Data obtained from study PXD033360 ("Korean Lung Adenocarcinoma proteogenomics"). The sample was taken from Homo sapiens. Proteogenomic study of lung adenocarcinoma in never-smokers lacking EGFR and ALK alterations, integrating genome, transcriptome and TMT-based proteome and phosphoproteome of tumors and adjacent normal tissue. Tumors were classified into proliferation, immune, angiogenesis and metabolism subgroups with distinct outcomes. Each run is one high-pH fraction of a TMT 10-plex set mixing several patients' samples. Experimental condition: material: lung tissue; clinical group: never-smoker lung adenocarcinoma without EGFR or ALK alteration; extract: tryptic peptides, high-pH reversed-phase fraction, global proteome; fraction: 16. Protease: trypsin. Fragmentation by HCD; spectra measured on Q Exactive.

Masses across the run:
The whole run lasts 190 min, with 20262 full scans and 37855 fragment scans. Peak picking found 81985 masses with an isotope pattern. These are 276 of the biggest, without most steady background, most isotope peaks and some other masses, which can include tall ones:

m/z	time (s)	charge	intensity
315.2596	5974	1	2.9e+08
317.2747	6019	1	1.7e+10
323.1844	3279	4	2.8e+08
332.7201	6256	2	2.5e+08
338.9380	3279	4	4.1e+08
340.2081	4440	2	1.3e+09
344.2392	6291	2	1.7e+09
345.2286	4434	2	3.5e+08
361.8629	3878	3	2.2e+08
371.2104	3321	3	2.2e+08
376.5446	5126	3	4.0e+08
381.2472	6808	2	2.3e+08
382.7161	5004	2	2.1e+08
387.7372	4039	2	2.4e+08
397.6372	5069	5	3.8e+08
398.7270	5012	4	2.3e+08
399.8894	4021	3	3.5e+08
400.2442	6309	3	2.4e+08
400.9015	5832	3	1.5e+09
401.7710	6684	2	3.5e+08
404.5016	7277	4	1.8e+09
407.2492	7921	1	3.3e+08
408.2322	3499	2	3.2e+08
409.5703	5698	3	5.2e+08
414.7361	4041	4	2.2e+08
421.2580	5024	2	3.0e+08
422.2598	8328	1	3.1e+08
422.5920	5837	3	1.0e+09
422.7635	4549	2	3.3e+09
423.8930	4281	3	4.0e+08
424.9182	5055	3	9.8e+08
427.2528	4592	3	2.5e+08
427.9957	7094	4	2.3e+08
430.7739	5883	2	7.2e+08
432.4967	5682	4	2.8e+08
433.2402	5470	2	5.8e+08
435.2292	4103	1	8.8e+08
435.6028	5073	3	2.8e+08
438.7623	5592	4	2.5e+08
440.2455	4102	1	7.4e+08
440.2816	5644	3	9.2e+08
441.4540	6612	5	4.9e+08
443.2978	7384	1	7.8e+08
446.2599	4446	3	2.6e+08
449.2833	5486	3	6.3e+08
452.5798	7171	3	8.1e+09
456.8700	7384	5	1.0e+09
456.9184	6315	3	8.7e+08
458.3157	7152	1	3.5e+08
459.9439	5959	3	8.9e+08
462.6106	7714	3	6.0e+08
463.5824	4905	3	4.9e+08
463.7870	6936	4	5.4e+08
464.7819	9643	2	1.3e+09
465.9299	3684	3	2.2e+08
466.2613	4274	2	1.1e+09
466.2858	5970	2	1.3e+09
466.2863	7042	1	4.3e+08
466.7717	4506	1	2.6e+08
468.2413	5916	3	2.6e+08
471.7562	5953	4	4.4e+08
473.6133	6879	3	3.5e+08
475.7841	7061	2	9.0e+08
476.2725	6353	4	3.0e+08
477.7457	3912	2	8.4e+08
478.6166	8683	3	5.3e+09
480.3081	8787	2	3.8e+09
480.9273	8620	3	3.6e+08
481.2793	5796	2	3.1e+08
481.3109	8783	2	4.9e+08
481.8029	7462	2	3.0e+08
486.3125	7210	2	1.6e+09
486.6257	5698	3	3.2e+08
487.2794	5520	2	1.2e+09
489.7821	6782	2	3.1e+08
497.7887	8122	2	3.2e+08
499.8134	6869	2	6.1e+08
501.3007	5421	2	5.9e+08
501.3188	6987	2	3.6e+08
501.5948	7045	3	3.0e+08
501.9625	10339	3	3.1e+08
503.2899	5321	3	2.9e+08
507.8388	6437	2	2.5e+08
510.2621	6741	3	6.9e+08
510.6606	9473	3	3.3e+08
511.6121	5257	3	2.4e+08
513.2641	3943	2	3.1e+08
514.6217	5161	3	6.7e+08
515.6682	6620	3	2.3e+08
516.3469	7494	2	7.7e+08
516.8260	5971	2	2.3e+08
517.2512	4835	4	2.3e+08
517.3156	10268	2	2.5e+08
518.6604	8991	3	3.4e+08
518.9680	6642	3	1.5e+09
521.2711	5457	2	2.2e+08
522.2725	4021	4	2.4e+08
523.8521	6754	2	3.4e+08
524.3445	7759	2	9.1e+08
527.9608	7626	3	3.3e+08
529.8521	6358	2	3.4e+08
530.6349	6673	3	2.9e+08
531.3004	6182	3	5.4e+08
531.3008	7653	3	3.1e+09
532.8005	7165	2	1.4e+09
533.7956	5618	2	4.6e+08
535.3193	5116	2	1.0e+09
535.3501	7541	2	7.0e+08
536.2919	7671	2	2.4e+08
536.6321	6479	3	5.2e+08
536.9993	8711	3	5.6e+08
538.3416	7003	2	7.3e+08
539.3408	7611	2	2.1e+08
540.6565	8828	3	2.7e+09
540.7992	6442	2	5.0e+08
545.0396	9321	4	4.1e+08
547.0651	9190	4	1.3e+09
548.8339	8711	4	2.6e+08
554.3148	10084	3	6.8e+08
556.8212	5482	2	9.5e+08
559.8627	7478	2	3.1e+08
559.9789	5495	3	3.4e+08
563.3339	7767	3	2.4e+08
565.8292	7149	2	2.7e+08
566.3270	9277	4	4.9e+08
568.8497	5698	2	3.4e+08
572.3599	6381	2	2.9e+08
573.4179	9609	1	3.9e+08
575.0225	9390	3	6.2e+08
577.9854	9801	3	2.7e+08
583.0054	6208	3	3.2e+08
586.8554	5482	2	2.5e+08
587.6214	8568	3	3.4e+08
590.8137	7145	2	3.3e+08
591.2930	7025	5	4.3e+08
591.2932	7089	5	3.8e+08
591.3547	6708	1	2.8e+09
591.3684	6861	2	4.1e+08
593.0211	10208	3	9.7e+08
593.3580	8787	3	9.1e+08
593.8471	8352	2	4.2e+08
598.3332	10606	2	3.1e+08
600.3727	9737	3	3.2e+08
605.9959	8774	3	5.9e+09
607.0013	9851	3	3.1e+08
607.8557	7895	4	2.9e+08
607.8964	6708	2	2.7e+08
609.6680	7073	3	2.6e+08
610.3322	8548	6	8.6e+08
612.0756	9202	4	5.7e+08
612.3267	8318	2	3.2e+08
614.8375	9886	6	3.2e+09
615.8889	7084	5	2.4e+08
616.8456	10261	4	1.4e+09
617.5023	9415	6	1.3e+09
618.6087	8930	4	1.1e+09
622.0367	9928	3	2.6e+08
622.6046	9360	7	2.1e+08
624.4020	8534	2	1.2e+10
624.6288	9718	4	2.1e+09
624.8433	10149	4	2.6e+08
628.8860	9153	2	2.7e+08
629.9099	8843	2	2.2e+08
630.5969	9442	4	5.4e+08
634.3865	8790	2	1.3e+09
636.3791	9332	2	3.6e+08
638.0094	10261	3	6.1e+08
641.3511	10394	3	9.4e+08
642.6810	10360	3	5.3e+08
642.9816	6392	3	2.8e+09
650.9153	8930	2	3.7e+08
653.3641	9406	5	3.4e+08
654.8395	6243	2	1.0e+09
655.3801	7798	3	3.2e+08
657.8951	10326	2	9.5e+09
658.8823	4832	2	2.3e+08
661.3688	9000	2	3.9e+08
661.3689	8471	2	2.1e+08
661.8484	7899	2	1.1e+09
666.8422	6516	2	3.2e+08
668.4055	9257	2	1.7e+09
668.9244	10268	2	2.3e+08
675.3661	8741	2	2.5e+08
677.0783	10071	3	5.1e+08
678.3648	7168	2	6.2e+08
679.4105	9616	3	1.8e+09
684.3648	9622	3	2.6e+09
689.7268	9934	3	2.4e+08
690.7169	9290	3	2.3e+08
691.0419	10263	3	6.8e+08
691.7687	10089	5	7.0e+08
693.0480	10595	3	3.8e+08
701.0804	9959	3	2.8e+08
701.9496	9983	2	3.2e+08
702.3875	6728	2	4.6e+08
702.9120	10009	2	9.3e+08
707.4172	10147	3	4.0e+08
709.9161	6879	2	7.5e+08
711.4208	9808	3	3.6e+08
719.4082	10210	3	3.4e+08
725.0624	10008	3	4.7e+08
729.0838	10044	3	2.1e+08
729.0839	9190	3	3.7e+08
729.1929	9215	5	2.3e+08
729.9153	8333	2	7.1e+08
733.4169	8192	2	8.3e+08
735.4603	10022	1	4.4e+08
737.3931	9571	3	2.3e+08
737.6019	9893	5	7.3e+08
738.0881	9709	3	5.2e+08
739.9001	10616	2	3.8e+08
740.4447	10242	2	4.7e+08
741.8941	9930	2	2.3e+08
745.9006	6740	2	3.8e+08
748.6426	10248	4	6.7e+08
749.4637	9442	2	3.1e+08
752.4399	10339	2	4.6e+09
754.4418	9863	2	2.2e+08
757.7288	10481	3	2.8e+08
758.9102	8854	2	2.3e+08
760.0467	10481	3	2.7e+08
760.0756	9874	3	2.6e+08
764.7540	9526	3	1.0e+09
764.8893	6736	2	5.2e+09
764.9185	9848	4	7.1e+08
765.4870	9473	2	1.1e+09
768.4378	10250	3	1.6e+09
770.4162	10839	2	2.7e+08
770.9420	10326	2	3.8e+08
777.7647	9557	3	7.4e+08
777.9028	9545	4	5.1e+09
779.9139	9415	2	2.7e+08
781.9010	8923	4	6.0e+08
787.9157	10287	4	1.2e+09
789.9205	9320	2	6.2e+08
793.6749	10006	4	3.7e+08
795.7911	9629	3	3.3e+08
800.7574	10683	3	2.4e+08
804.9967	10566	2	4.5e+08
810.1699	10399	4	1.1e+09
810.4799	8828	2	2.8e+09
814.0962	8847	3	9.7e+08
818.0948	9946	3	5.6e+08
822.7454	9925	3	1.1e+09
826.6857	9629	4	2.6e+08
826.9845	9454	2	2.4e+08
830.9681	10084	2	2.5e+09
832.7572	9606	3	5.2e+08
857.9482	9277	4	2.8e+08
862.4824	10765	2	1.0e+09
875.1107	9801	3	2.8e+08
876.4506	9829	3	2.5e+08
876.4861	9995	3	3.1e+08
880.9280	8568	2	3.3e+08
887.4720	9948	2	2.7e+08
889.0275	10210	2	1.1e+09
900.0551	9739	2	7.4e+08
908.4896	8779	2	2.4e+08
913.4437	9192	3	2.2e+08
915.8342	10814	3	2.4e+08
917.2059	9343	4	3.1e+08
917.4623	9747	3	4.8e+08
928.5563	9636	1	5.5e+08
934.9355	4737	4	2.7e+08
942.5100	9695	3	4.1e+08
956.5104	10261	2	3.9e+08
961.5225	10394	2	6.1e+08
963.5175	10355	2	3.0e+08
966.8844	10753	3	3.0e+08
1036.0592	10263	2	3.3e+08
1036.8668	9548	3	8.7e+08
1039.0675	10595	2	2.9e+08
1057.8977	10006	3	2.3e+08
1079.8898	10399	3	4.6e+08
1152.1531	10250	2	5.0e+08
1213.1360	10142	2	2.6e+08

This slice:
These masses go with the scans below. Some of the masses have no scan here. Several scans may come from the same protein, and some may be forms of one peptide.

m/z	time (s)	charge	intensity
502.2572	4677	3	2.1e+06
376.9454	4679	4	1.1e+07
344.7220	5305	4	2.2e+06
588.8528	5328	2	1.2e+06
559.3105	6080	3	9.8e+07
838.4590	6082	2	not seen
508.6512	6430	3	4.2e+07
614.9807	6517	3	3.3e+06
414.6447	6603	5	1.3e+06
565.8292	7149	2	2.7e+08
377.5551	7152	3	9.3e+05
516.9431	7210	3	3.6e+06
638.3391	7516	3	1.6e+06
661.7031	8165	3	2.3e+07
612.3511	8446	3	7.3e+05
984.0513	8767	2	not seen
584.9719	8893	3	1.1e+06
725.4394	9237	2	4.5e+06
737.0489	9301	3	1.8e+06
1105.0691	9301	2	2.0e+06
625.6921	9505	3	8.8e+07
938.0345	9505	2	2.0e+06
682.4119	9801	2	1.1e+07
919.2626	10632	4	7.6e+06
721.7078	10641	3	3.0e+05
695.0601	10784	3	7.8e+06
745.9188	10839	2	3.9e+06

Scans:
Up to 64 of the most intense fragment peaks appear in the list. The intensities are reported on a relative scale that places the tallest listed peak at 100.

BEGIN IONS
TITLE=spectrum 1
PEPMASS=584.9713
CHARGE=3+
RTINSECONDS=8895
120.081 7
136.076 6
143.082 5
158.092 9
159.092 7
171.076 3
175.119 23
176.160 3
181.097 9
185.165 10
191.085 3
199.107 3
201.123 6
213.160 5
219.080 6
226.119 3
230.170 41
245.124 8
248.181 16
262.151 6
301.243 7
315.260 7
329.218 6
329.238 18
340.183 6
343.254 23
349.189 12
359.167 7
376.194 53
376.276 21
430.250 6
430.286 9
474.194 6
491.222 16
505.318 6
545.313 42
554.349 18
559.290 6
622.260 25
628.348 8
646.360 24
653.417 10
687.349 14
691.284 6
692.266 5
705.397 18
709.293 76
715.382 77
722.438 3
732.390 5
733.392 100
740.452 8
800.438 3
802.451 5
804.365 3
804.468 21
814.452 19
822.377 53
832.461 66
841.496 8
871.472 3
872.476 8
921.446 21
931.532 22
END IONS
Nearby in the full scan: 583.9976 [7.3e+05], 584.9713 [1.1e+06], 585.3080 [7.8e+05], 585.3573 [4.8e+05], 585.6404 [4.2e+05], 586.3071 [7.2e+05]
Fragment matches: 175.119 y1 +R | 262.151 y2 +S | 376.194 y3 +N | 491.222 y4 +D | 622.260 y5 +M | 709.293 y6 +S | 822.377 y7 +L | 921.446 y8 +V | 343.254 b1 +(tmt)-I | 430.286 b2 +S | 545.313 b3 +D | 646.360 b4 +T | 733.392 b5 +S | 832.461 b6 +V | 931.532 b7 +V | 158.092 y1-NH3 | 245.124 y2-NH3 | 359.167 y3-NH3 | 474.194 y4-NH3 | 691.284 y6-H2O | 692.266 y6-NH3 | 804.365 y7-H2O | 628.348 b4-H2O | 715.382 b5-H2O | 814.452 b6-H2O | 315.260 a1 | 705.397 a5 | 804.468 a6 | 185.165 int. VL-CO | 191.085 int. SM-CO | 201.123 int. LS | 213.160 int. VL | 219.080 int. SM | 230.170 cleaved tag
Peptide candidates:
1. (tmt)-ISDTSVVLSMDNSR [confident, 99%]
Protein: Keratin, type II cytoskeletal 8 (KRT8, P05787) (or a close relative)

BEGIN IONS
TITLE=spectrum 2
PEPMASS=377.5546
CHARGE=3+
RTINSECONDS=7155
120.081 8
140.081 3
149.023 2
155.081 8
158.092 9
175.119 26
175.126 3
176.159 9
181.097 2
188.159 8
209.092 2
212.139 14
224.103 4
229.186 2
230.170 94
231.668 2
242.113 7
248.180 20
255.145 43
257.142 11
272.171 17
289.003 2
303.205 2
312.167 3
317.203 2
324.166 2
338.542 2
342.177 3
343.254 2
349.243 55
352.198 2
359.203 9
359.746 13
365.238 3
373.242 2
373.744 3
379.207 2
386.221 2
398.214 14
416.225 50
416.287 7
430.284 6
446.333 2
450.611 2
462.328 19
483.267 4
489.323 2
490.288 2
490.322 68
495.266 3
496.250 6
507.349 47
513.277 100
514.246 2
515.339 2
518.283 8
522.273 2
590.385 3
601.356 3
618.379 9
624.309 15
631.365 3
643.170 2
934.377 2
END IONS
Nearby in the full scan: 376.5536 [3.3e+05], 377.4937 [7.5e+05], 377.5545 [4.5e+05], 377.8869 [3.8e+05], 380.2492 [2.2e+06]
Fragment matches: 175.119 y1 +R | 272.171 y2 +P | 359.203 y3 +S | 416.225 y4 +G | 513.277 y5 +P | 257.142 y5^2 | 490.322 b2 +(tmt)-FL | 618.379 b3 +Q | 158.092 y1-NH3 | 255.145 y2-NH3 | 342.177 y3-NH3 | 398.214 y4-H2O | 495.266 y5-H2O | 496.250 y5-NH3 | 624.309 y6-NH3 | 312.167 y6-H2O^2 | 601.356 b3-NH3 | 349.243 a1 | 462.328 a2 | 590.385 a3 | 155.081 int. PG | 224.103 int. PGS-H2O | 242.113 int. PGS | 120.081 imm(F) | 230.170 cleaved tag
Peptide candidates:
1. (tmt)-FLQPGSPR [confident, 99%]
Protein: Glutathione S-transferase A1 (GSTA1, P08263) (or a close relative)

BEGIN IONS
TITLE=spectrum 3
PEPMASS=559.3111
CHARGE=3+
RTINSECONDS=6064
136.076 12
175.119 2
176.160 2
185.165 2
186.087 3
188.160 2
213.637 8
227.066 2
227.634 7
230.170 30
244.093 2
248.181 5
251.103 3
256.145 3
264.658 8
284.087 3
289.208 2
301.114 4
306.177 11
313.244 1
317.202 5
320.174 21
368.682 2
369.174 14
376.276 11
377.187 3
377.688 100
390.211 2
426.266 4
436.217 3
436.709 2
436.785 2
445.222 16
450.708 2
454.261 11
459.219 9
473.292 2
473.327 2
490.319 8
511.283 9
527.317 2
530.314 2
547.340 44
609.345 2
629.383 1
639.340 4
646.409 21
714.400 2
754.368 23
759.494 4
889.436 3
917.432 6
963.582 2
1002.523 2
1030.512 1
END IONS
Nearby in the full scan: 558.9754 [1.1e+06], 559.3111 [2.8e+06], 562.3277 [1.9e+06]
Fragment matches: 376.276 y1 +K(tmt) | 490.319 y2 +N | 547.340 y3 +G | 646.409 y4 +V | 759.494 y5 +L | 317.202 b1 +(tmt)-S | 454.261 b2 +H | 227.634 b2^2 | 511.283 b3 +G | 256.145 b3^2 | 639.340 b4 +Q | 320.174 b4^2 | 754.368 b5 +D | 377.688 b5^2 | 917.432 b6 +Y | 459.219 b6^2 | 1030.512 b7 +L | 473.292 y2-NH3 | 530.314 y3-NH3 | 629.383 y4-NH3 | 368.682 b5-H2O^2 | 369.174 b5-NH3^2 | 450.708 b6-NH3^2 | 289.208 a1 | 426.266 a2 | 889.436 a6 | 1002.523 a7 | 186.087 int. GQ | 244.093 int. QD | 301.114 int. GQD | 136.076 imm(Y) | 230.170 cleaved tag
Peptide candidates:
1. (tmt)-SHGQDYLVGNK(tmt) [confident, 99%]
Protein: Glutathione S-transferase A1 (GSTA1, P08263) (or a close relative)

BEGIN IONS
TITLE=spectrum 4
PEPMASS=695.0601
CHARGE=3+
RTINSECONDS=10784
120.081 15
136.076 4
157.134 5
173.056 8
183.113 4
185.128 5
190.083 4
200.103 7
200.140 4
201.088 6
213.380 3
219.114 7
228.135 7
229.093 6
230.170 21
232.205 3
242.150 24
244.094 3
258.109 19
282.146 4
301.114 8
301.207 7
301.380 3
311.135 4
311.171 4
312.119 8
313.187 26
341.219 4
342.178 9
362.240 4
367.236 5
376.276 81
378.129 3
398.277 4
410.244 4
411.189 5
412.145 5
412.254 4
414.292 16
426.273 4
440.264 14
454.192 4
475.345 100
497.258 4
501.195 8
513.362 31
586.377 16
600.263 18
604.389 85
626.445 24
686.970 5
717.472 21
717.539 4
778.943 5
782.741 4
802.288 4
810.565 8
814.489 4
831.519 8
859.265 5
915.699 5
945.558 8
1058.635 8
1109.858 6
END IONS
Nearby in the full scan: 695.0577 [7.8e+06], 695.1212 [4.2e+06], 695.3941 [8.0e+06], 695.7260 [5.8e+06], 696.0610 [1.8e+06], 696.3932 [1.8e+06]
Fragment matches: 376.276 y1 +K(tmt) | 475.345 y2 +V | 604.389 y3 +E | 717.472 y4 +L | 831.519 y5 +N | 945.558 y6 +N | 1058.635 y7 +L | 173.056 b2 +GD | 301.114 b3 +Q | 501.195 b5 +EA | 600.263 b6 +V | 586.377 y3-H2O | 814.489 y5-NH3 | 412.145 b4-H2O | 157.134 int. AI-CO | 185.128 int. AI | 200.103 int. QA | 200.140 int. LN-CO | 201.088 int. EA | 228.135 int. LN | 229.093 int. NN | 242.150 int. LQ | 244.094 int. DQ | 258.109 int. QE | 313.187 int. LQA | 341.219 int. VLQ | 342.178 int. LNN | 412.254 int. AVLQ | 426.273 int. LQAI | 230.170 cleaved tag
Peptide candidates:
1. GDQEAVLQAILNNLEVK(tmt) [confident, 99%]
Protein: Beta-1,3-galactosyl-O-glycosyl-glycoprotein beta-1,6-N-acetylglucosaminyltransferase 3 (GCNT3, O95395)

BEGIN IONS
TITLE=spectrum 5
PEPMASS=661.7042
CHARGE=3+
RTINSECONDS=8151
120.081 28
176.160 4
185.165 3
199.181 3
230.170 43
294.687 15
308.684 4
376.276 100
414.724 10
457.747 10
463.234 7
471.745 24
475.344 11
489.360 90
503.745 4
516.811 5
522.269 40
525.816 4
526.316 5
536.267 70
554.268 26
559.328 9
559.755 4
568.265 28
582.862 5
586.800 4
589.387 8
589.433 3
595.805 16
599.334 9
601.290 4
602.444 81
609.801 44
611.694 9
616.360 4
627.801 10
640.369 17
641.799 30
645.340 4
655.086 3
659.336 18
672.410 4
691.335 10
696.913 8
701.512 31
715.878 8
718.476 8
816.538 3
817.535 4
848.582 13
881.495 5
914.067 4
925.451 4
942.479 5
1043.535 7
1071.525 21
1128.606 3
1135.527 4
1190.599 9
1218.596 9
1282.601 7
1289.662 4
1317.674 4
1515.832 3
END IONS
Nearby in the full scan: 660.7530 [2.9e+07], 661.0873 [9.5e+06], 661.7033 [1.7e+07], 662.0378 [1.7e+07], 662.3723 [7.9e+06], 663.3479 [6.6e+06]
Fragment matches: 376.276 y1 +K(tmt) | 489.360 y2 +I | 602.444 y3 +L | 701.512 y4 +V | 848.582 y5 +F | 616.360 b3 +(tmt)-RTE | 308.684 b3^2 | 503.745 b6^2 +M(ox)EN | 1135.527 b7 +E | 568.265 b7^2 | 1282.601 b8 +F | 641.799 b8^2 | 691.335 b9^2 +V | 599.334 b3-NH3 | 942.479 b6-CH4SO | 1071.525 b7-CH4SO | 559.755 b7-NH3^2 | 1218.596 b8-CH4SO | 640.369 parent-CH4SO^3 | 120.081 imm(F) | 230.170 cleaved tag
Peptide candidates:
1. (tmt)-RTEM(ox)ENEFVLIK(tmt) [confident, 99%]
Protein: Keratin, type II cytoskeletal 8 (KRT8, P05787) (or a close relative)

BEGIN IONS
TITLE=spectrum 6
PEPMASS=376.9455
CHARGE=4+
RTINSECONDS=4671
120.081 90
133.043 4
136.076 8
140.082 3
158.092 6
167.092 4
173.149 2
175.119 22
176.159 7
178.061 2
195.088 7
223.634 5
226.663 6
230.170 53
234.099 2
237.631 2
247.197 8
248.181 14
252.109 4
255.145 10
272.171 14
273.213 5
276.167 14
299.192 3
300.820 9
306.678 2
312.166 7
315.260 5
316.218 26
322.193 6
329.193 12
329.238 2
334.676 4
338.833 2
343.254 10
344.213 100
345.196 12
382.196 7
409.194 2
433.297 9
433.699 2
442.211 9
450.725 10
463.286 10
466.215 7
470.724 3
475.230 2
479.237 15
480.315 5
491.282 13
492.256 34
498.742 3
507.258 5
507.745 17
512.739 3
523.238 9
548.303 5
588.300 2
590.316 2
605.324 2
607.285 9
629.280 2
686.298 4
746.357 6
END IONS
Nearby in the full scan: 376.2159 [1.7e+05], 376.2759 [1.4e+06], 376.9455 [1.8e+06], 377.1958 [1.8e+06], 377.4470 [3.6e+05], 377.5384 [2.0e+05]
Fragment matches: 175.119 y1 +R | 272.171 y2 +P | 329.193 y3 +G | 492.256 y4 +Y | 607.285 y5 +D | 382.196 y6^2 +R | 450.725 y7^2 +H | 300.820 y7^3 | 479.237 y8^2 +G | 507.745 y9^2 +G | 338.833 y9^3 | 344.213 b1 +(tmt)-N | 491.282 b2 +F | 548.303 b3 +G | 605.324 b4 +G | 507.258 b7^2 +HRD | 158.092 y1-NH3 | 255.145 y2-NH3 | 312.166 y3-NH3 | 475.230 y4-NH3 | 746.357 y6-NH3 | 442.211 y7-NH3^2 | 470.724 y8-NH3^2 | 588.300 b4-NH3 | 498.742 b7-NH3^2 | 316.218 a1 | 463.286 a2 | 167.092 int. GH-CO | 195.088 int. GH | 252.109 int. GGH | 409.194 int. HRD | 466.215 int. GHRD | 120.081 imm(F) | 136.076 imm(Y) | 230.170 cleaved tag
Peptide candidates:
1. (tmt)-NFGGHRDYGPR [confident, 99%]
Protein: TATA-binding protein-associated factor 2N (TAF15, Q92804)

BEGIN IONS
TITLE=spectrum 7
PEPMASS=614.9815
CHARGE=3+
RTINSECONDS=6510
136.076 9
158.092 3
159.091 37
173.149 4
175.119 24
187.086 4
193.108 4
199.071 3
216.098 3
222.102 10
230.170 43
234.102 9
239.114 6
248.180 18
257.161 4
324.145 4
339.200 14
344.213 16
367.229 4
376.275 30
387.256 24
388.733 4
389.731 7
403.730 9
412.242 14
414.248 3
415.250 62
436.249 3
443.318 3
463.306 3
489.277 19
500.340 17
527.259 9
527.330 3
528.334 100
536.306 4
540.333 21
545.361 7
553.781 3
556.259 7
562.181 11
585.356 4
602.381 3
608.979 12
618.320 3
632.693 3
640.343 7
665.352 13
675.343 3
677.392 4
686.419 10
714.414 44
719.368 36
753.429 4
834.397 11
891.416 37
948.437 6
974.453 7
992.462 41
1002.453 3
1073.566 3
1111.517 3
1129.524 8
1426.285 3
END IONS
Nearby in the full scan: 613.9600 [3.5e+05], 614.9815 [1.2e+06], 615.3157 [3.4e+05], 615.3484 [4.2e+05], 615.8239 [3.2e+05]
Fragment matches: 175.119 y1 +R | 489.277 y4 +SQV | 618.320 y5 +E | 719.368 y6 +T | 834.397 y7 +D | 891.416 y8 +G | 992.462 y9 +T | 1129.524 y10 +H | 344.213 b1 +(tmt)-N | 415.250 b2 +A | 528.334 b3 +L | 714.414 b4 +W | 158.092 y1-NH3 | 257.161 y2-NH3 | 974.453 y9-H2O | 1111.517 y10-H2O | 556.259 y10-H2O^2 | 553.781 b8-H2O^2 | 387.256 a2 | 500.340 a3 | 686.419 a4 | 608.979 parent-H2O^3 | 216.098 int. SQ | 239.114 int. HT | 324.145 int. WH | 159.091 imm(W) | 230.170 cleaved tag
Peptide candidates:
1. (tmt)-NALWHTGDTESQVR [confident, 99%]
Protein: Cartilage oligomeric matrix protein (COMP, P49747)

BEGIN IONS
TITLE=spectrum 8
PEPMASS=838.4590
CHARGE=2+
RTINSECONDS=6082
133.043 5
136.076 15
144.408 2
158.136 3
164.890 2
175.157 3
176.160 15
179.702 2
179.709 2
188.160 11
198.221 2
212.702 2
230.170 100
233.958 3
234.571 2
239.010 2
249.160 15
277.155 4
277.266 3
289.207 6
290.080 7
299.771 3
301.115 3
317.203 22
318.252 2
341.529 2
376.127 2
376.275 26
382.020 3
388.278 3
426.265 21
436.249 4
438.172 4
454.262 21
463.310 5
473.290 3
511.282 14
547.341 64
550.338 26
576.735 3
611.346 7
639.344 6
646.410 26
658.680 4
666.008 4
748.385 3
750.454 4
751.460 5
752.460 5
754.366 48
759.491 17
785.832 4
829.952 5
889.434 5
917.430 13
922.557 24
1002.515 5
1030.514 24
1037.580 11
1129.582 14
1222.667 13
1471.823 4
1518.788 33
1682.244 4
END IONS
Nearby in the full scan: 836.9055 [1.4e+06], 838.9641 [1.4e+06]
Same neutral mass as scan 3, in a different charge state and at about the same time. The peaks in common include that scan's b4, b5, b6, b7, y1, y3, y4 and y5.
Fragment matches: 376.275 y1 +K(tmt) | 547.341 y3 +GN | 646.410 y4 +V | 759.491 y5 +L | 922.557 y6 +Y | 1037.580 y7 +D | 1222.667 y9 +GQ | 317.203 b1 +(tmt)-S | 454.262 b2 +H | 511.282 b3 +G | 639.344 b4 +Q | 754.366 b5 +D | 917.430 b6 +Y | 1030.514 b7 +L | 1129.582 b8 +V | 473.290 y2-NH3 | 436.249 b2-H2O | 289.207 a1 | 426.265 a2 | 611.346 a4 | 889.434 a6 | 1002.515 a7 | 829.952 parent-NH3^2 | 249.160 int. YL-CO | 277.155 int. YL | 301.115 int. GQD | 438.172 int. HGQD | 136.076 imm(Y) | 230.170 cleaved tag
Peptide candidates:
1. (tmt)-SHGQDYLVGNK(tmt) [confident, 99%]
Protein: Glutathione S-transferase A1 (GSTA1, P08263) (or a close relative)

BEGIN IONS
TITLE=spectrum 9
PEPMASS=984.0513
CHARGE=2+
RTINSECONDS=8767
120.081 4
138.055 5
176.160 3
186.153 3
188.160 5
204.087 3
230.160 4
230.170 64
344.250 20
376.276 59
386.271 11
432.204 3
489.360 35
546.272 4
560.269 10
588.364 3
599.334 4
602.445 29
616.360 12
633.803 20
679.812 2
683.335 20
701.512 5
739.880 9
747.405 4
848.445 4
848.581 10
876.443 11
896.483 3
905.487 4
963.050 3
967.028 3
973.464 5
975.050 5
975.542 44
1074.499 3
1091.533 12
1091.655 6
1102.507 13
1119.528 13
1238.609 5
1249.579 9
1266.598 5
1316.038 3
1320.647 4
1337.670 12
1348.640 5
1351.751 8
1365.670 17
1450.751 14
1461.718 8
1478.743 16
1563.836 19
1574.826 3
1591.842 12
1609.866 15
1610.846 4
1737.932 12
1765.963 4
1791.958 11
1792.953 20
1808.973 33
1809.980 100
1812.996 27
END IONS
Against scan 5, this peptide measures about 16.00 Da lighter. Shared peaks include that scan's b3, y1, y2, y3, y4 and y5. Shifted by that mass, divided by the ion's charge: scan 5's b7 to 1119.528, b7^2 to 560.269, b8 to 1266.598, b8^2 to 633.803, b9^2 to 683.335.
Fragment matches: 376.276 y1 +K(tmt) | 489.360 y2 +I | 602.445 y3 +L | 701.512 y4 +V | 848.581 y5 +F | 1091.655 y7 +NE | 1351.751 y9 +ME | 386.271 b1 +(tmt)-R | 616.360 b3 +TE | 747.405 b4 +M | 876.443 b5 +E | 1119.528 b7 +NE | 560.269 b7^2 | 1266.598 b8 +F | 633.803 b8^2 | 1365.670 b9 +V | 683.335 b9^2 | 1478.743 b10 +L | 739.880 b10^2 | 1591.842 b11 +I | 1563.836 y11-H2O | 599.334 b3-NH3 | 973.464 b6-NH3 | 1102.507 b7-NH3 | 1249.579 b8-NH3 | 1348.640 b9-NH3 | 1461.718 b10-NH3 | 588.364 a3 | 848.445 a5 | 1091.533 a7 | 1238.609 a8 | 1337.670 a9 | 1450.751 a10 | 975.050 parent-H2O^2 | 975.542 parent-NH3^2 | 120.081 imm(F) | 230.170 cleaved tag
Peptide candidates:
1. (tmt)-RTEMENEFVLIK(tmt) [confident, 99%]
Protein: Keratin, type II cytoskeletal 8 (KRT8, P05787) (or a close relative)

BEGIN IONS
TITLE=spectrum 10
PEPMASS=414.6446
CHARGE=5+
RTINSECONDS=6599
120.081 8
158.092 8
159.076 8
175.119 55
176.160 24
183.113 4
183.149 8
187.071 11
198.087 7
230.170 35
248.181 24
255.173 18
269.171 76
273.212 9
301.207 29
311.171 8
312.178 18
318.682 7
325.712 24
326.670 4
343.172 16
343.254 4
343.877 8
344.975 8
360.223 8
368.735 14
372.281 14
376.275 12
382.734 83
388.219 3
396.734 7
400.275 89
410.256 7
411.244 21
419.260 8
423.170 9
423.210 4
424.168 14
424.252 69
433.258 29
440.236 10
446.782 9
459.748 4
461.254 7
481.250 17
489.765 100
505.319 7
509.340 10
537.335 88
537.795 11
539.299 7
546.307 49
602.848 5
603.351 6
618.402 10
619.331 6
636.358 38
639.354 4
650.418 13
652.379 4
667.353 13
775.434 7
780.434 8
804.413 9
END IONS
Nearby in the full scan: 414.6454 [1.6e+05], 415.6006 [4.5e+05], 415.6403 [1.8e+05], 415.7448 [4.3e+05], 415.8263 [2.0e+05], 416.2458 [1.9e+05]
Fragment matches: 175.119 y1 +R | 312.178 y2 +H | 440.236 y3 +Q | 539.299 y4 +V | 636.358 y5 +P | 318.682 y5^2 | 396.734 y6^2 +R | 461.254 y7^2 +E | 489.765 y8^2 +G | 546.307 y9^2 +L | 602.848 y10^2 +L | 301.207 b1 +(tmt)-A | 400.275 b2 +V | 537.335 b3 +H | 269.171 b3^2 | 650.418 b4 +L | 325.712 b4^2 | 382.734 b5^2 +N | 433.258 b6^2 +T | 158.092 y1-NH3 | 423.210 y3-NH3 | 619.331 y5-NH3 | 775.434 y6-NH3 | 388.219 y6-NH3^2 | 481.250 y8-NH3^2 | 537.795 y9-NH3^2 | 424.252 b6-H2O^2 | 273.212 a1 | 372.281 a2 | 509.340 a3 | 159.076 int. GE-CO | 187.071 int. GE | 343.172 int. GER | 230.170 cleaved tag | 603.351 y10^2+i
Peptide candidates:
1. (tmt)-AVHLNTLLGERPVQHR [confident, 99%]
Protein: Macrophage-capping protein (CAPG, P40121)

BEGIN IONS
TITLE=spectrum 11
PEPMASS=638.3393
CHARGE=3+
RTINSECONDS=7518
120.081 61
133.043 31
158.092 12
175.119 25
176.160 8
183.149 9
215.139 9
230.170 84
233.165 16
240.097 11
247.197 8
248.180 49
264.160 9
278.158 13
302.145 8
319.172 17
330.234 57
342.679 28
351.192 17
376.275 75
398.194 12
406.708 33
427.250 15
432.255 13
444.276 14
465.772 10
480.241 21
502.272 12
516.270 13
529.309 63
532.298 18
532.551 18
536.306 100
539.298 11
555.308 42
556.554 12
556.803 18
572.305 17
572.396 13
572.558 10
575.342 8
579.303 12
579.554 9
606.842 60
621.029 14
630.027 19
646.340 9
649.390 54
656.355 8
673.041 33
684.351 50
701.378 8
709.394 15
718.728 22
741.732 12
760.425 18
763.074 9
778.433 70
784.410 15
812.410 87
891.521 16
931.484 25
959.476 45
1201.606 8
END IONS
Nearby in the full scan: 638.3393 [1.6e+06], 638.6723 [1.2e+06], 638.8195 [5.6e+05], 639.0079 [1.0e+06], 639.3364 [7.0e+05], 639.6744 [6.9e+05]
Fragment matches: -
Peptide candidates: not identified

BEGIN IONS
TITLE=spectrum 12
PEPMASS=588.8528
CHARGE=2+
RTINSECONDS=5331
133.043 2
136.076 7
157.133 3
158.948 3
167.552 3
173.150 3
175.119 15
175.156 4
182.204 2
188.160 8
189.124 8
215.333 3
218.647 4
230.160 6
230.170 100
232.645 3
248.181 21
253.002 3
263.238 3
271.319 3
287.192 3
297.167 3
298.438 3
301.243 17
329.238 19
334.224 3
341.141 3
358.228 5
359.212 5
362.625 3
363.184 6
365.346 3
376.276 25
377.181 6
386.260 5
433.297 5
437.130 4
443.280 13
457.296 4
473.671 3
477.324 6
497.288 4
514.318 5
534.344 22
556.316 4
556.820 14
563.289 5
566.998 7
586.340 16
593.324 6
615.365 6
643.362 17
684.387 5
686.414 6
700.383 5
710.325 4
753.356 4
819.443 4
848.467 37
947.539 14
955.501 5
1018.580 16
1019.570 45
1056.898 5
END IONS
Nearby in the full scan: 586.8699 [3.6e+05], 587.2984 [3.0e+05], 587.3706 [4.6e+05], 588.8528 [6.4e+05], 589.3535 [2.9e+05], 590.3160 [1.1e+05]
Fragment matches: 376.276 y1 +K(tmt) | 477.324 y2 +T | 534.344 y3 +G | 848.467 y7 | 329.238 b1 +(tmt)-V | 386.260 b2 +G | 443.280 b3 +G | 514.318 b4 +A | 643.362 b5 +E | 700.383 b6 +G | 301.243 a1 | 615.365 a5 | 230.170 cleaved tag
Peptide candidates:
1. (tmt)-VGGAEGTK(tmt) [confident, 99%]
Protein: Endophilin-A2 (SH3GL1, Q99961) (or a close relative)

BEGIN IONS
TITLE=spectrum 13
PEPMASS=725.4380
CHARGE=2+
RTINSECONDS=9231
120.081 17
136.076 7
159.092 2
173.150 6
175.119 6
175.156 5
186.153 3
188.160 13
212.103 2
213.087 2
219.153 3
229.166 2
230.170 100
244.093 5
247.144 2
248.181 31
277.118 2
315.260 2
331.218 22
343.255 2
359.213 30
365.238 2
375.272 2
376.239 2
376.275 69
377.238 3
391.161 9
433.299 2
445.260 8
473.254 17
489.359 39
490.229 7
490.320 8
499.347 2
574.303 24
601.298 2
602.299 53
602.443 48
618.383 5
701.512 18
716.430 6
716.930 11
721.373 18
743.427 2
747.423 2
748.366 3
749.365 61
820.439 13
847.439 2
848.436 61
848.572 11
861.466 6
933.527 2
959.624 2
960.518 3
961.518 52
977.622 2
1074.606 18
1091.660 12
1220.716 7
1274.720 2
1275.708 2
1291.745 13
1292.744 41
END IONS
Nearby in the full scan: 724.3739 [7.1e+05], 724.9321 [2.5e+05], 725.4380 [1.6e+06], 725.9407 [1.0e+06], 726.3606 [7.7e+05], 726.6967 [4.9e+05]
Relative to scan 9, the neutral mass is about 517.23 Da lighter. Shared peaks include scan 9's y1, y2, y3, y4 and y7. Shifted by that mass: scan 9's b5 to 359.213 (b1 here), b7 to 602.299 (b3 here), b8 to 749.365 (b4 here), b9 to 848.436 (b5 here), b10 to 961.518 (b6 here).
Fragment matches: 376.275 y1 +K(tmt) | 489.359 y2 +I | 602.443 y3 +L | 701.512 y4 +V | 977.622 y6 +EF | 1091.660 y7 +N | 359.213 b1 +(tmt)-E | 473.254 b2 +N | 602.299 b3 +E | 749.365 b4 +F | 848.436 b5 +V | 961.518 b6 +L | 1074.606 b7 +I | 331.218 a1 | 445.260 a2 | 574.303 a3 | 721.373 a4 | 820.439 a5 | 933.527 a6 | 716.430 parent-H2O^2 | 716.930 parent-NH3^2 | 244.093 int. NE | 247.144 int. FV | 277.118 int. EF | 391.161 int. NEF | 490.229 int. NEFV | 120.081 imm(F) | 230.170 cleaved tag
Peptide candidates:
1. (tmt)-ENEFVLIK(tmt) [confident, 98%]
Protein: Keratin, type II cytoskeletal 8 (KRT8, P05787) (or a close relative)

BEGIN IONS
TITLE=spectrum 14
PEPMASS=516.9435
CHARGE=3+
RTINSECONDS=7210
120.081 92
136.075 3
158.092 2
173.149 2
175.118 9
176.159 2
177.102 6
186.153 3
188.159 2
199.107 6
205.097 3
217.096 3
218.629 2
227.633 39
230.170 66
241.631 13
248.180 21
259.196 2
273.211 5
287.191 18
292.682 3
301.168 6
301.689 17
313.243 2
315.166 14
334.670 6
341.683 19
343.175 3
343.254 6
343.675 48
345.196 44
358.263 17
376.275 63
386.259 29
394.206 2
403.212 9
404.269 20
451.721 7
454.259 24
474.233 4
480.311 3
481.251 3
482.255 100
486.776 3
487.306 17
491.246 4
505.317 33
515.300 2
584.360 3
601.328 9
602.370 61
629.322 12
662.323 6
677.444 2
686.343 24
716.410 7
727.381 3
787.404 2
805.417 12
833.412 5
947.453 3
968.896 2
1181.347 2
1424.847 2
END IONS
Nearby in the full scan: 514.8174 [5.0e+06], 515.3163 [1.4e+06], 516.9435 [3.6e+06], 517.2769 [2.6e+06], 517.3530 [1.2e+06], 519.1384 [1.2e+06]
Fragment matches: 376.275 y1 +K(tmt) | 505.317 y2 +E | 602.370 y3 +P | 301.689 y3^2 | 716.410 y4 +N | 345.196 b1 +(tmt)-D | 482.255 b2 +H | 241.631 b2^2 | 629.322 b3 +F | 315.166 b3^2 | 686.343 b4 +G | 343.675 b4^2 | 833.412 b5 +F | 947.453 b6 +N | 474.233 b6^2 | 358.263 y1-H2O | 487.306 y2-H2O | 584.360 y3-H2O | 292.682 y3-H2O^2 | 334.670 b4-H2O^2 | 454.259 a2 | 601.328 a3 | 805.417 a5 | 177.102 int. FG-CO | 205.097 int. FG | 120.081 imm(F) | 230.170 cleaved tag
Peptide candidates:
1. (tmt)-DHFGFNPEK(tmt) [confident, 99%]
Protein: SR-related and CTD-associated factor 8 (SCAF8, Q9UPN6)

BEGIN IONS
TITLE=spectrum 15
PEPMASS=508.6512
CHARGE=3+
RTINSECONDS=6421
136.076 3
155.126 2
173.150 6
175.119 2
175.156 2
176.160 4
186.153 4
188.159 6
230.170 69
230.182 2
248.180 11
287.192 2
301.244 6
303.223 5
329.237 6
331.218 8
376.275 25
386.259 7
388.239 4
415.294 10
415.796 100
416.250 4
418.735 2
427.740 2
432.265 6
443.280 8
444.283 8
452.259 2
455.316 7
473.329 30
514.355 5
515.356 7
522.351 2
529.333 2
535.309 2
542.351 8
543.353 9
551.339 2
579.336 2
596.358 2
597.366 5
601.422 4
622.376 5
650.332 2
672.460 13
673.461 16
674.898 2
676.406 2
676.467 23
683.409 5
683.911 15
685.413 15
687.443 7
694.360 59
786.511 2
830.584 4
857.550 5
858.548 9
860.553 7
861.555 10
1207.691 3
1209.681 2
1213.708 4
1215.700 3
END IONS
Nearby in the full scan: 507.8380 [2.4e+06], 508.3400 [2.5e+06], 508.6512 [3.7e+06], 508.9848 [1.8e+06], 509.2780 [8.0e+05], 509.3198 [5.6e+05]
Fragment matches: 376.275 y1 +K(tmt) | 830.584 y3 +PK(tmt) | 415.796 y3^2 | 597.366 y6^2 +TFD | 331.218 b1 +(tmt)-T | 432.265 b2 +T | 579.336 b3 +F | 694.360 b4 +D | 303.223 a1 | 551.339 a3 | 230.170 cleaved tag
Peptide candidates:
1. (tmt)-TTFDPK(tmt)K(tmt) [probable, 90%]
Protein: Plasma protease C1 inhibitor (SERPING1, P05155)

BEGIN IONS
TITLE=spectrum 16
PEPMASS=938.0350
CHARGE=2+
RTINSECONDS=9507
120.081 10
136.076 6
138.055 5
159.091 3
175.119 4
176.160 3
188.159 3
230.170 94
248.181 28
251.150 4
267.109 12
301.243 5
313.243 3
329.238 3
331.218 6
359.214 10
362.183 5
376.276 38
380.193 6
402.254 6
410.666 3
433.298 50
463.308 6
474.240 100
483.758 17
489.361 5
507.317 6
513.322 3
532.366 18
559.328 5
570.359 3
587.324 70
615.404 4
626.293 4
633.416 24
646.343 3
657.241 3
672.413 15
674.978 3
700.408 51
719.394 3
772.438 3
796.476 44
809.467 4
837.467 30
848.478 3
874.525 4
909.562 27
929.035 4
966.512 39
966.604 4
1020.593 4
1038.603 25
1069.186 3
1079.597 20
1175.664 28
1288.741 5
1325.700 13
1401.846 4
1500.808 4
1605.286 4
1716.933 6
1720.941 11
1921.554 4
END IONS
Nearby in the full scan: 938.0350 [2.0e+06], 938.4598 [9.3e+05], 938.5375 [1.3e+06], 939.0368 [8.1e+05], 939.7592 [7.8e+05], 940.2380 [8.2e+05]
Fragment matches: 376.276 y1 +K(tmt) | 433.298 y2 +G | 532.366 y3 +V | 633.416 y4 +T | 796.476 y5 +Y | 909.562 y6 +I | 1038.603 y7 +E | 1175.664 y8 +H | 1288.741 y9 +I | 359.214 b1 +(tmt)-E | 474.240 b2 +D | 587.324 b3 +L | 700.408 b4 +I | 837.467 b5 +H | 966.512 b6 +E | 483.758 b6^2 | 1079.597 b7 +I | 615.404 y4-H2O | 1020.593 y7-H2O | 1325.700 b9-H2O | 331.218 a1 | 559.328 a3 | 672.413 a4 | 929.035 parent-H2O^2 | 251.150 int. IH | 267.109 int. HE | 362.183 int. IHE-H2O | 380.193 int. IHE | 136.076 imm(Y) | 230.170 cleaved tag
Peptide candidates:
1. (tmt)-EDLIHEIYTVGK(tmt) [confident, 99%]
Protein: Large ribosomal subunit protein uL30 (RPL7, P18124)

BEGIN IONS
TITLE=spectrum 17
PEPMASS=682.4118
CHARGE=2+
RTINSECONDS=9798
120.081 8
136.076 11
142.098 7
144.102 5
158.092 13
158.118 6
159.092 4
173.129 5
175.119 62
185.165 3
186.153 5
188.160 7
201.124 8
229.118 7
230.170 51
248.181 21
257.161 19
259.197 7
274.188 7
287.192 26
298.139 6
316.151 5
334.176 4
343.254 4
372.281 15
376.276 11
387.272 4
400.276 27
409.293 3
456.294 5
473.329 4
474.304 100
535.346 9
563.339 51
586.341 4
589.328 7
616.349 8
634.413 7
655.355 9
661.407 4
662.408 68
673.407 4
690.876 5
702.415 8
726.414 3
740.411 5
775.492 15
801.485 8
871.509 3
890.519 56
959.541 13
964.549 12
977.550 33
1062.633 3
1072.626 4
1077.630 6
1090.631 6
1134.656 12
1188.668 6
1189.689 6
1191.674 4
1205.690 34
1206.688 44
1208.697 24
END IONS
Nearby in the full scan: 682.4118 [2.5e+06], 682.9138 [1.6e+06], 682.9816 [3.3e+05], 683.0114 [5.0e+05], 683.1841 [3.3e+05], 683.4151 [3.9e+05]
Fragment matches: 175.119 y1 +R | 274.188 y2 +V | 387.272 y3 +I | 474.304 y4 +S | 589.328 y5 +D | 702.415 y6 +I | 801.485 y7 +V | 964.549 y8 +Y | 1077.630 y9 +L | 287.192 b1 +(tmt)-G | 400.276 b2 +L | 563.339 b3 +Y | 662.408 b4 +V | 775.492 b5 +I | 890.519 b6 +D | 977.550 b7 +S | 1090.631 b8 +I | 158.092 y1-NH3 | 257.161 y2-NH3 | 456.294 y4-H2O | 959.541 b7-H2O | 1072.626 b8-H2O | 259.197 a1 | 372.281 a2 | 535.346 a3 | 634.413 a4 | 1062.633 a8 | 673.407 parent-H2O^2 | 173.129 int. SI-CO | 201.124 int. SI | 229.118 int. ID | 298.139 int. IDS-H2O | 316.151 int. IDS | 136.076 imm(Y) | 230.170 cleaved tag
Peptide candidates:
1. (tmt)-GLYVIDSIVR [confident, 99%]
Protein: SR-related and CTD-associated factor 8 (SCAF8, Q9UPN6) (or a close relative)

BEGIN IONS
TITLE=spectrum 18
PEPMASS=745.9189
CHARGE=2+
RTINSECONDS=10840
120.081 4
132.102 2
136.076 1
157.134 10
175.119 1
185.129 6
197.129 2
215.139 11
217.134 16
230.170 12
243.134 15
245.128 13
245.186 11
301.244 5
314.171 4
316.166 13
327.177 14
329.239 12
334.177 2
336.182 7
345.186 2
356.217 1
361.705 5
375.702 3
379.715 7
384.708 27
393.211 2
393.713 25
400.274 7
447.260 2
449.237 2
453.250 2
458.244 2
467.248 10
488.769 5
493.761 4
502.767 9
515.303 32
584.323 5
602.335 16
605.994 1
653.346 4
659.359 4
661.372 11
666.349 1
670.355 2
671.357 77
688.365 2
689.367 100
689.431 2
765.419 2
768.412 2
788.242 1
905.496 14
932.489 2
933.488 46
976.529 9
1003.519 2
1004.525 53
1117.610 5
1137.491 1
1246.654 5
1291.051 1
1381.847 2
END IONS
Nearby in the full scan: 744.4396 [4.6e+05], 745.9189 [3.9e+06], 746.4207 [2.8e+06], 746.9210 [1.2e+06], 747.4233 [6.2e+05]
Fragment matches: 132.102 y1 +L | 245.186 y2 +L | 976.529 y9 | 329.239 b1 +(tmt)-V | 400.274 b2 +A | 515.303 b3 +D | 602.335 b4 +S | 689.367 b5 +S | 933.488 b7 +PF | 1004.525 b8 +A | 1117.610 b9 +L | 1246.654 b10 +E | 356.217 y3-H2O | 584.323 b4-H2O | 671.357 b5-H2O | 768.412 b6-H2O | 301.244 a1 | 661.372 a5 | 905.496 a7 | 157.134 int. AL-CO | 185.129 int. AL | 215.139 int. LE-CO | 217.134 int. PF-CO | 243.134 int. LE | 245.128 int. PF | 314.171 int. ALE | 316.166 int. PFA | 120.081 imm(F) | 230.170 cleaved tag
Peptide candidates:
1. (tmt)-VADSSPFALELL [confident, 99%]
Protein: Macrophage-capping protein (CAPG, P40121)

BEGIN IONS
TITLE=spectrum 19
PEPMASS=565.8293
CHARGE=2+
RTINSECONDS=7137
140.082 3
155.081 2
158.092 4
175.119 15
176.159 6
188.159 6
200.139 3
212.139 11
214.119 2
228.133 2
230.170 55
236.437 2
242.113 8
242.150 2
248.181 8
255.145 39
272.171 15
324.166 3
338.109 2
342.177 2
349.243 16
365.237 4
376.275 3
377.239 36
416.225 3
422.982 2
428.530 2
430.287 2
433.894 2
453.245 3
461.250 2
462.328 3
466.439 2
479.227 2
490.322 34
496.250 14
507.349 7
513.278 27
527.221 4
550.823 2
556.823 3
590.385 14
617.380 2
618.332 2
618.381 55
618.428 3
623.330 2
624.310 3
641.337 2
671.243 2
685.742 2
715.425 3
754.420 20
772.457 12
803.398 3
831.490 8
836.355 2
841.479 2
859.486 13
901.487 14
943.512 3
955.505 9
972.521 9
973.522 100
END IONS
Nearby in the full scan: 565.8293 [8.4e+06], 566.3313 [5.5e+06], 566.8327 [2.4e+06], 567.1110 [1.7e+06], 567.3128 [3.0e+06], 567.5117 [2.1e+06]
Same neutral mass as scan 2, in a different charge state and at about the same time. Recurring here: that scan's b2, b3, y1, y2, y4 and y5.
Fragment matches: 175.119 y1 +R | 272.171 y2 +P | 416.225 y4 +GS | 513.278 y5 +P | 641.337 y6 +Q | 754.420 y7 +L | 377.239 b1 +(tmt)-F | 490.322 b2 +L | 618.381 b3 +Q | 772.457 b5 +PG | 859.486 b6 +S | 158.092 y1-NH3 | 255.145 y2-NH3 | 342.177 y3-NH3 | 496.250 y5-NH3 | 623.330 y6-H2O | 624.310 y6-NH3 | 841.479 b6-H2O | 349.243 a1 | 462.328 a2 | 590.385 a3 | 831.490 a6 | 556.823 parent-H2O^2 | 155.081 int. PG | 242.113 int. PGS | 242.150 int. LQ | 230.170 cleaved tag
Peptide candidates:
1. (tmt)-FLQPGSPR [confident, 99%]
Protein: Glutathione S-transferase A1 (GSTA1, P08263) (or a close relative)

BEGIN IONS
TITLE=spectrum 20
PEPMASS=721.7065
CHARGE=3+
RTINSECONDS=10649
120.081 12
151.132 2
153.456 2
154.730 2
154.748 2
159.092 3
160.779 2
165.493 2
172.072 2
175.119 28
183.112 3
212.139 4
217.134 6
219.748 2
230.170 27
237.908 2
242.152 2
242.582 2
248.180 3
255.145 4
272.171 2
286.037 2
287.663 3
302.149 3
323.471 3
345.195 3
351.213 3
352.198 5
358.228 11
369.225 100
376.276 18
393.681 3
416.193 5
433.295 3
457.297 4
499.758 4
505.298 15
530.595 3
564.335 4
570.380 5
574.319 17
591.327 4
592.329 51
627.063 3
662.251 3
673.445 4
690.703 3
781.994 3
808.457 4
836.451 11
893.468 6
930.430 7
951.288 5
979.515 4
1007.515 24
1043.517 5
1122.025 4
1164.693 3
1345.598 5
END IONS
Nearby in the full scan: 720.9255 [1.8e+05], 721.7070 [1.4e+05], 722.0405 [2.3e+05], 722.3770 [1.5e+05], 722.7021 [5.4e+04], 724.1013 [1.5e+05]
Fragment matches: 175.119 y1 +R | 272.171 y2 +P | 369.225 y3 +P | 930.430 y8 | 1043.517 y9 +I | 358.228 b2 +(tmt)-GA | 505.298 b3 +F | 592.329 b4 +S | 836.451 b6 +PF | 893.468 b7 +G | 1007.515 b8 +N | 255.145 y2-NH3 | 351.213 y3-H2O | 352.198 y3-NH3 | 574.319 b4-H2O | 564.335 a4 | 808.457 a6 | 979.515 a8 | 172.072 int. GN | 302.149 int. PFG | 416.193 int. PFGN | 120.081 imm(F) | 230.170 cleaved tag
Peptide candidates:
1. (tmt)-GAFSPFGNIIDLSMDPPR [confident, 99%]
Protein: Negative elongation factor E (NELFE, P18615)

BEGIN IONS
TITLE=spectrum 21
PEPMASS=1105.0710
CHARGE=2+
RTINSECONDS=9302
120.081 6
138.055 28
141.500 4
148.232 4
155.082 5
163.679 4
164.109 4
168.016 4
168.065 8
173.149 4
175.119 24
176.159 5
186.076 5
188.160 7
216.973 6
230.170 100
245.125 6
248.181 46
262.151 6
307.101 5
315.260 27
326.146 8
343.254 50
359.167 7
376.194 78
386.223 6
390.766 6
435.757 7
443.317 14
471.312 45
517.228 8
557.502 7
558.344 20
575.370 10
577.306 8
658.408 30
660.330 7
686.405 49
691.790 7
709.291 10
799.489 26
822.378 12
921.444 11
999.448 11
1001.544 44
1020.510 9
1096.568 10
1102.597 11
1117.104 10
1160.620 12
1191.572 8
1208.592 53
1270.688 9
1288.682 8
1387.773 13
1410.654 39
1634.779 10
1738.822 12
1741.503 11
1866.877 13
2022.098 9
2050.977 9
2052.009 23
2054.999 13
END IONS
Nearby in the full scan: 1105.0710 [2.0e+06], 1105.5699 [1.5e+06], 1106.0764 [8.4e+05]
Against scan 1, the neutral mass is about 456.24 Da heavier. The peaks in common include that scan's b1, y1, y2, y3, y6, y7 and y8. Moved by the same mass: that scan's b3 to 1001.544 (b7 here), b4 to 1102.597 (b8 here), b6 to 1288.682 (b10 here), b7 to 1387.773 (b11 here).
Fragment matches: 175.119 y1 +R | 262.151 y2 +S | 376.194 y3 +N | 709.291 y6 +SMD | 822.378 y7 +L | 921.444 y8 +V | 1020.510 y9 +V | 1208.592 y11 +TS | 1410.654 y13 +SD | 1738.822 y16 +SQI | 1866.877 y17 +Q | 343.254 b1 +(tmt)-L | 471.312 b2 +Q | 558.344 b3 +S | 686.405 b4 +Q | 799.489 b5 +I | 1001.544 b7 +SD | 1102.597 b8 +T | 1288.682 b10 +SV | 1387.773 b11 +V | 245.125 y2-NH3 | 359.167 y3-NH3 | 1191.572 y11-NH3 | 1634.779 y15-NH3 | 1270.688 b10-H2O | 315.260 a1 | 443.317 a2 | 658.408 a4 | 1096.568 parent-NH3^2 | 230.170 cleaved tag
Peptide candidates:
1. (tmt)-LQSQISDTSVVLSMDNSR [confident, 99%]
Protein: Keratin, type II cytoskeletal 8 (KRT8, P05787) (or a close relative)

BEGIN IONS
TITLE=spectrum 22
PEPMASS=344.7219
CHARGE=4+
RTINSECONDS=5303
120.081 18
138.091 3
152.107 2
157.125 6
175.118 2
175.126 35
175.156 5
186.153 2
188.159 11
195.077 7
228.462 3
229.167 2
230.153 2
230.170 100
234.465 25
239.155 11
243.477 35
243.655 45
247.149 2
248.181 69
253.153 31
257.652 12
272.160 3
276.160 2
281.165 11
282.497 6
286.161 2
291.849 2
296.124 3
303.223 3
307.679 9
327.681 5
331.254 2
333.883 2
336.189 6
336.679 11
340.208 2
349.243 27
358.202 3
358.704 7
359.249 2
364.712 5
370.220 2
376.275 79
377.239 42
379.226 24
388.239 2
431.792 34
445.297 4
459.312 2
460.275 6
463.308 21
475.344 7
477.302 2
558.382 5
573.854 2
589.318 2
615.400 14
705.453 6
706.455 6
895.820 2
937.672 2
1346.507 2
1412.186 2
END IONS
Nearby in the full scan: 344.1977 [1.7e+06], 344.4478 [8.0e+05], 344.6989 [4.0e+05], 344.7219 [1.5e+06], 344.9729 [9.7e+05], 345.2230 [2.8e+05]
Fragment matches: -
Peptide candidates: unknown

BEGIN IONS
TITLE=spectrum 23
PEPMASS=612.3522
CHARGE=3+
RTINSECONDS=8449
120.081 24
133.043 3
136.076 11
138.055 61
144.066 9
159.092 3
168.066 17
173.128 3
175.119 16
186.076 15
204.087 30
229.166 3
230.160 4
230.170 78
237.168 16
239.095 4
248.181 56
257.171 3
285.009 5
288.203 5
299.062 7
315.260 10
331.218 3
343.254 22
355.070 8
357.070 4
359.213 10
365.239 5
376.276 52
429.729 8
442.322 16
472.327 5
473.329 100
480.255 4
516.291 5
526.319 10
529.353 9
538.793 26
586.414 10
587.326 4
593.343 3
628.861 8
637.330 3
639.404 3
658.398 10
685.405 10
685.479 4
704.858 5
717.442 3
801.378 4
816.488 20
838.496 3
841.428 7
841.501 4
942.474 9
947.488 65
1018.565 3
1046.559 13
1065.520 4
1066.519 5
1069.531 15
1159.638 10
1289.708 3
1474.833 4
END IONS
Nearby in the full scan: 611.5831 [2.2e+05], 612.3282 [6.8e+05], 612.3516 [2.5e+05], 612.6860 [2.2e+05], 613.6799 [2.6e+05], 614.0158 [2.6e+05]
Fragment matches: 376.276 y1 +K(tmt) | 473.329 y2 +P | 237.168 y2^2 | 586.414 y3 +L | 685.479 y4 +V | 1289.708 y10 | 343.254 b1 +(tmt)-L | 442.322 b2 +V | 529.353 b3 +S | 658.398 b4 +E | 947.488 b7 +SSD | 1046.559 b8 +V | 1159.638 b9 +L | 315.260 a1 | 1018.565 a8 | 138.055 HexNAc fragment | 144.066 HexNAc fragment | 168.066 HexNAc-2H2O | 186.076 HexNAc-H2O | 204.087 HexNAc | 816.488 Y0^2 | 230.170 cleaved tag
Peptide candidates:
1. (tmt)-LVSESSDVLPK(tmt) with O-linked sugar of composition HexNAc1 (+203.079 Da); the site is not settled [probable, 90%]
Protein: Keratin, type II cytoskeletal 8 (KRT8, P05787) (or a close relative)

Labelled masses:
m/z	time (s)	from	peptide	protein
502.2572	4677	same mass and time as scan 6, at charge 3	(tmt)-NFGGHRDYGPR	TAF15
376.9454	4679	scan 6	(tmt)-NFGGHRDYGPR	TAF15
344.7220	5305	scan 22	unlabelled	-
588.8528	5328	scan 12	(tmt)-VGGAEGTK(tmt)	SH3GL1 (or a close relative)
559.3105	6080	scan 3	(tmt)-SHGQDYLVGNK(tmt)	GSTA1 (or a close relative)
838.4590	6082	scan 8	(tmt)-SHGQDYLVGNK(tmt)	GSTA1 (or a close relative)
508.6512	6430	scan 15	(tmt)-TTFDPK(tmt)K(tmt)	SERPING1
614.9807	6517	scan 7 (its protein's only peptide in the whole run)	(tmt)-NALWHTGDTESQVR	COMP (rests on one peptide)
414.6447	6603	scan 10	(tmt)-AVHLNTLLGERPVQHR	CAPG
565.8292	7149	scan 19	(tmt)-FLQPGSPR	GSTA1 (or a close relative)
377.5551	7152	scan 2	(tmt)-FLQPGSPR	GSTA1 (or a close relative)
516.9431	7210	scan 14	(tmt)-DHFGFNPEK(tmt)	SCAF8
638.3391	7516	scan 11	unlabelled	-
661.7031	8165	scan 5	(tmt)-RTEM(ox)ENEFVLIK(tmt)	KRT8 (or a close relative)
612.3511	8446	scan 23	(tmt)-LVSESSDVLPK(tmt) plus O-linked sugar of composition HexNAc1 (+203.079 Da), site not determined	KRT8 (or a close relative)
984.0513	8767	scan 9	(tmt)-RTEMENEFVLIK(tmt)	KRT8 (or a close relative)
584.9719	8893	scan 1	(tmt)-ISDTSVVLSMDNSR	KRT8 (or a close relative)
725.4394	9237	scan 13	(tmt)-ENEFVLIK(tmt)	KRT8 (or a close relative)
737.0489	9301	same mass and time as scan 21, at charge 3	(tmt)-LQSQISDTSVVLSMDNSR	KRT8 (or a close relative)
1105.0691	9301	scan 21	(tmt)-LQSQISDTSVVLSMDNSR	KRT8 (or a close relative)
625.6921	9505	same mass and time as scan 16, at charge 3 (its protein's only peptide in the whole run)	(tmt)-EDLIHEIYTVGK(tmt)	RPL7 (rests on one peptide)
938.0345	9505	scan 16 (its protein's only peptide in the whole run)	(tmt)-EDLIHEIYTVGK(tmt)	RPL7 (rests on one peptide)
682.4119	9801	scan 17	(tmt)-GLYVIDSIVR	SCAF8 (or a close relative)
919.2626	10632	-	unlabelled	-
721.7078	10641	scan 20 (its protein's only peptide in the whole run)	(tmt)-GAFSPFGNIIDLSMDPPR	NELFE (rests on one peptide)
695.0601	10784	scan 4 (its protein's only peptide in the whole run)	GDQEAVLQAILNNLEVK(tmt)	GCNT3 (rests on one peptide)
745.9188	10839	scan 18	(tmt)-VADSSPFALELL	CAPG

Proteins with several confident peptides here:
- Scans 1, 5, 9, 13, 21 and 23: 5 peptides of Keratin, type II cytoskeletal 8 (KRT8, P05787). These scans cover residues 186-197, 235-252 and 473-483 of its 483 residues. 3 of the peptides could also come from a close relative.
- Scans 2, 3, 8 and 19: 2 peptides of Glutathione S-transferase A1 (GSTA1, P08263). These scans cover residues 142-152 and 197-204 of its 222 residues. Each could also come from a close relative.
- Scans 10 and 18: 2 peptides of Macrophage-capping protein (CAPG, P40121). These scans cover residues 81-96 and 266-277 of its 348 residues.
- Scans 14 and 17: 2 peptides of SR-related and CTD-associated factor 8 (SCAF8, Q9UPN6). These scans cover residues 62-71 and 1083-1091 of its 1271 residues. 1 of the peptides could also come from a close relative.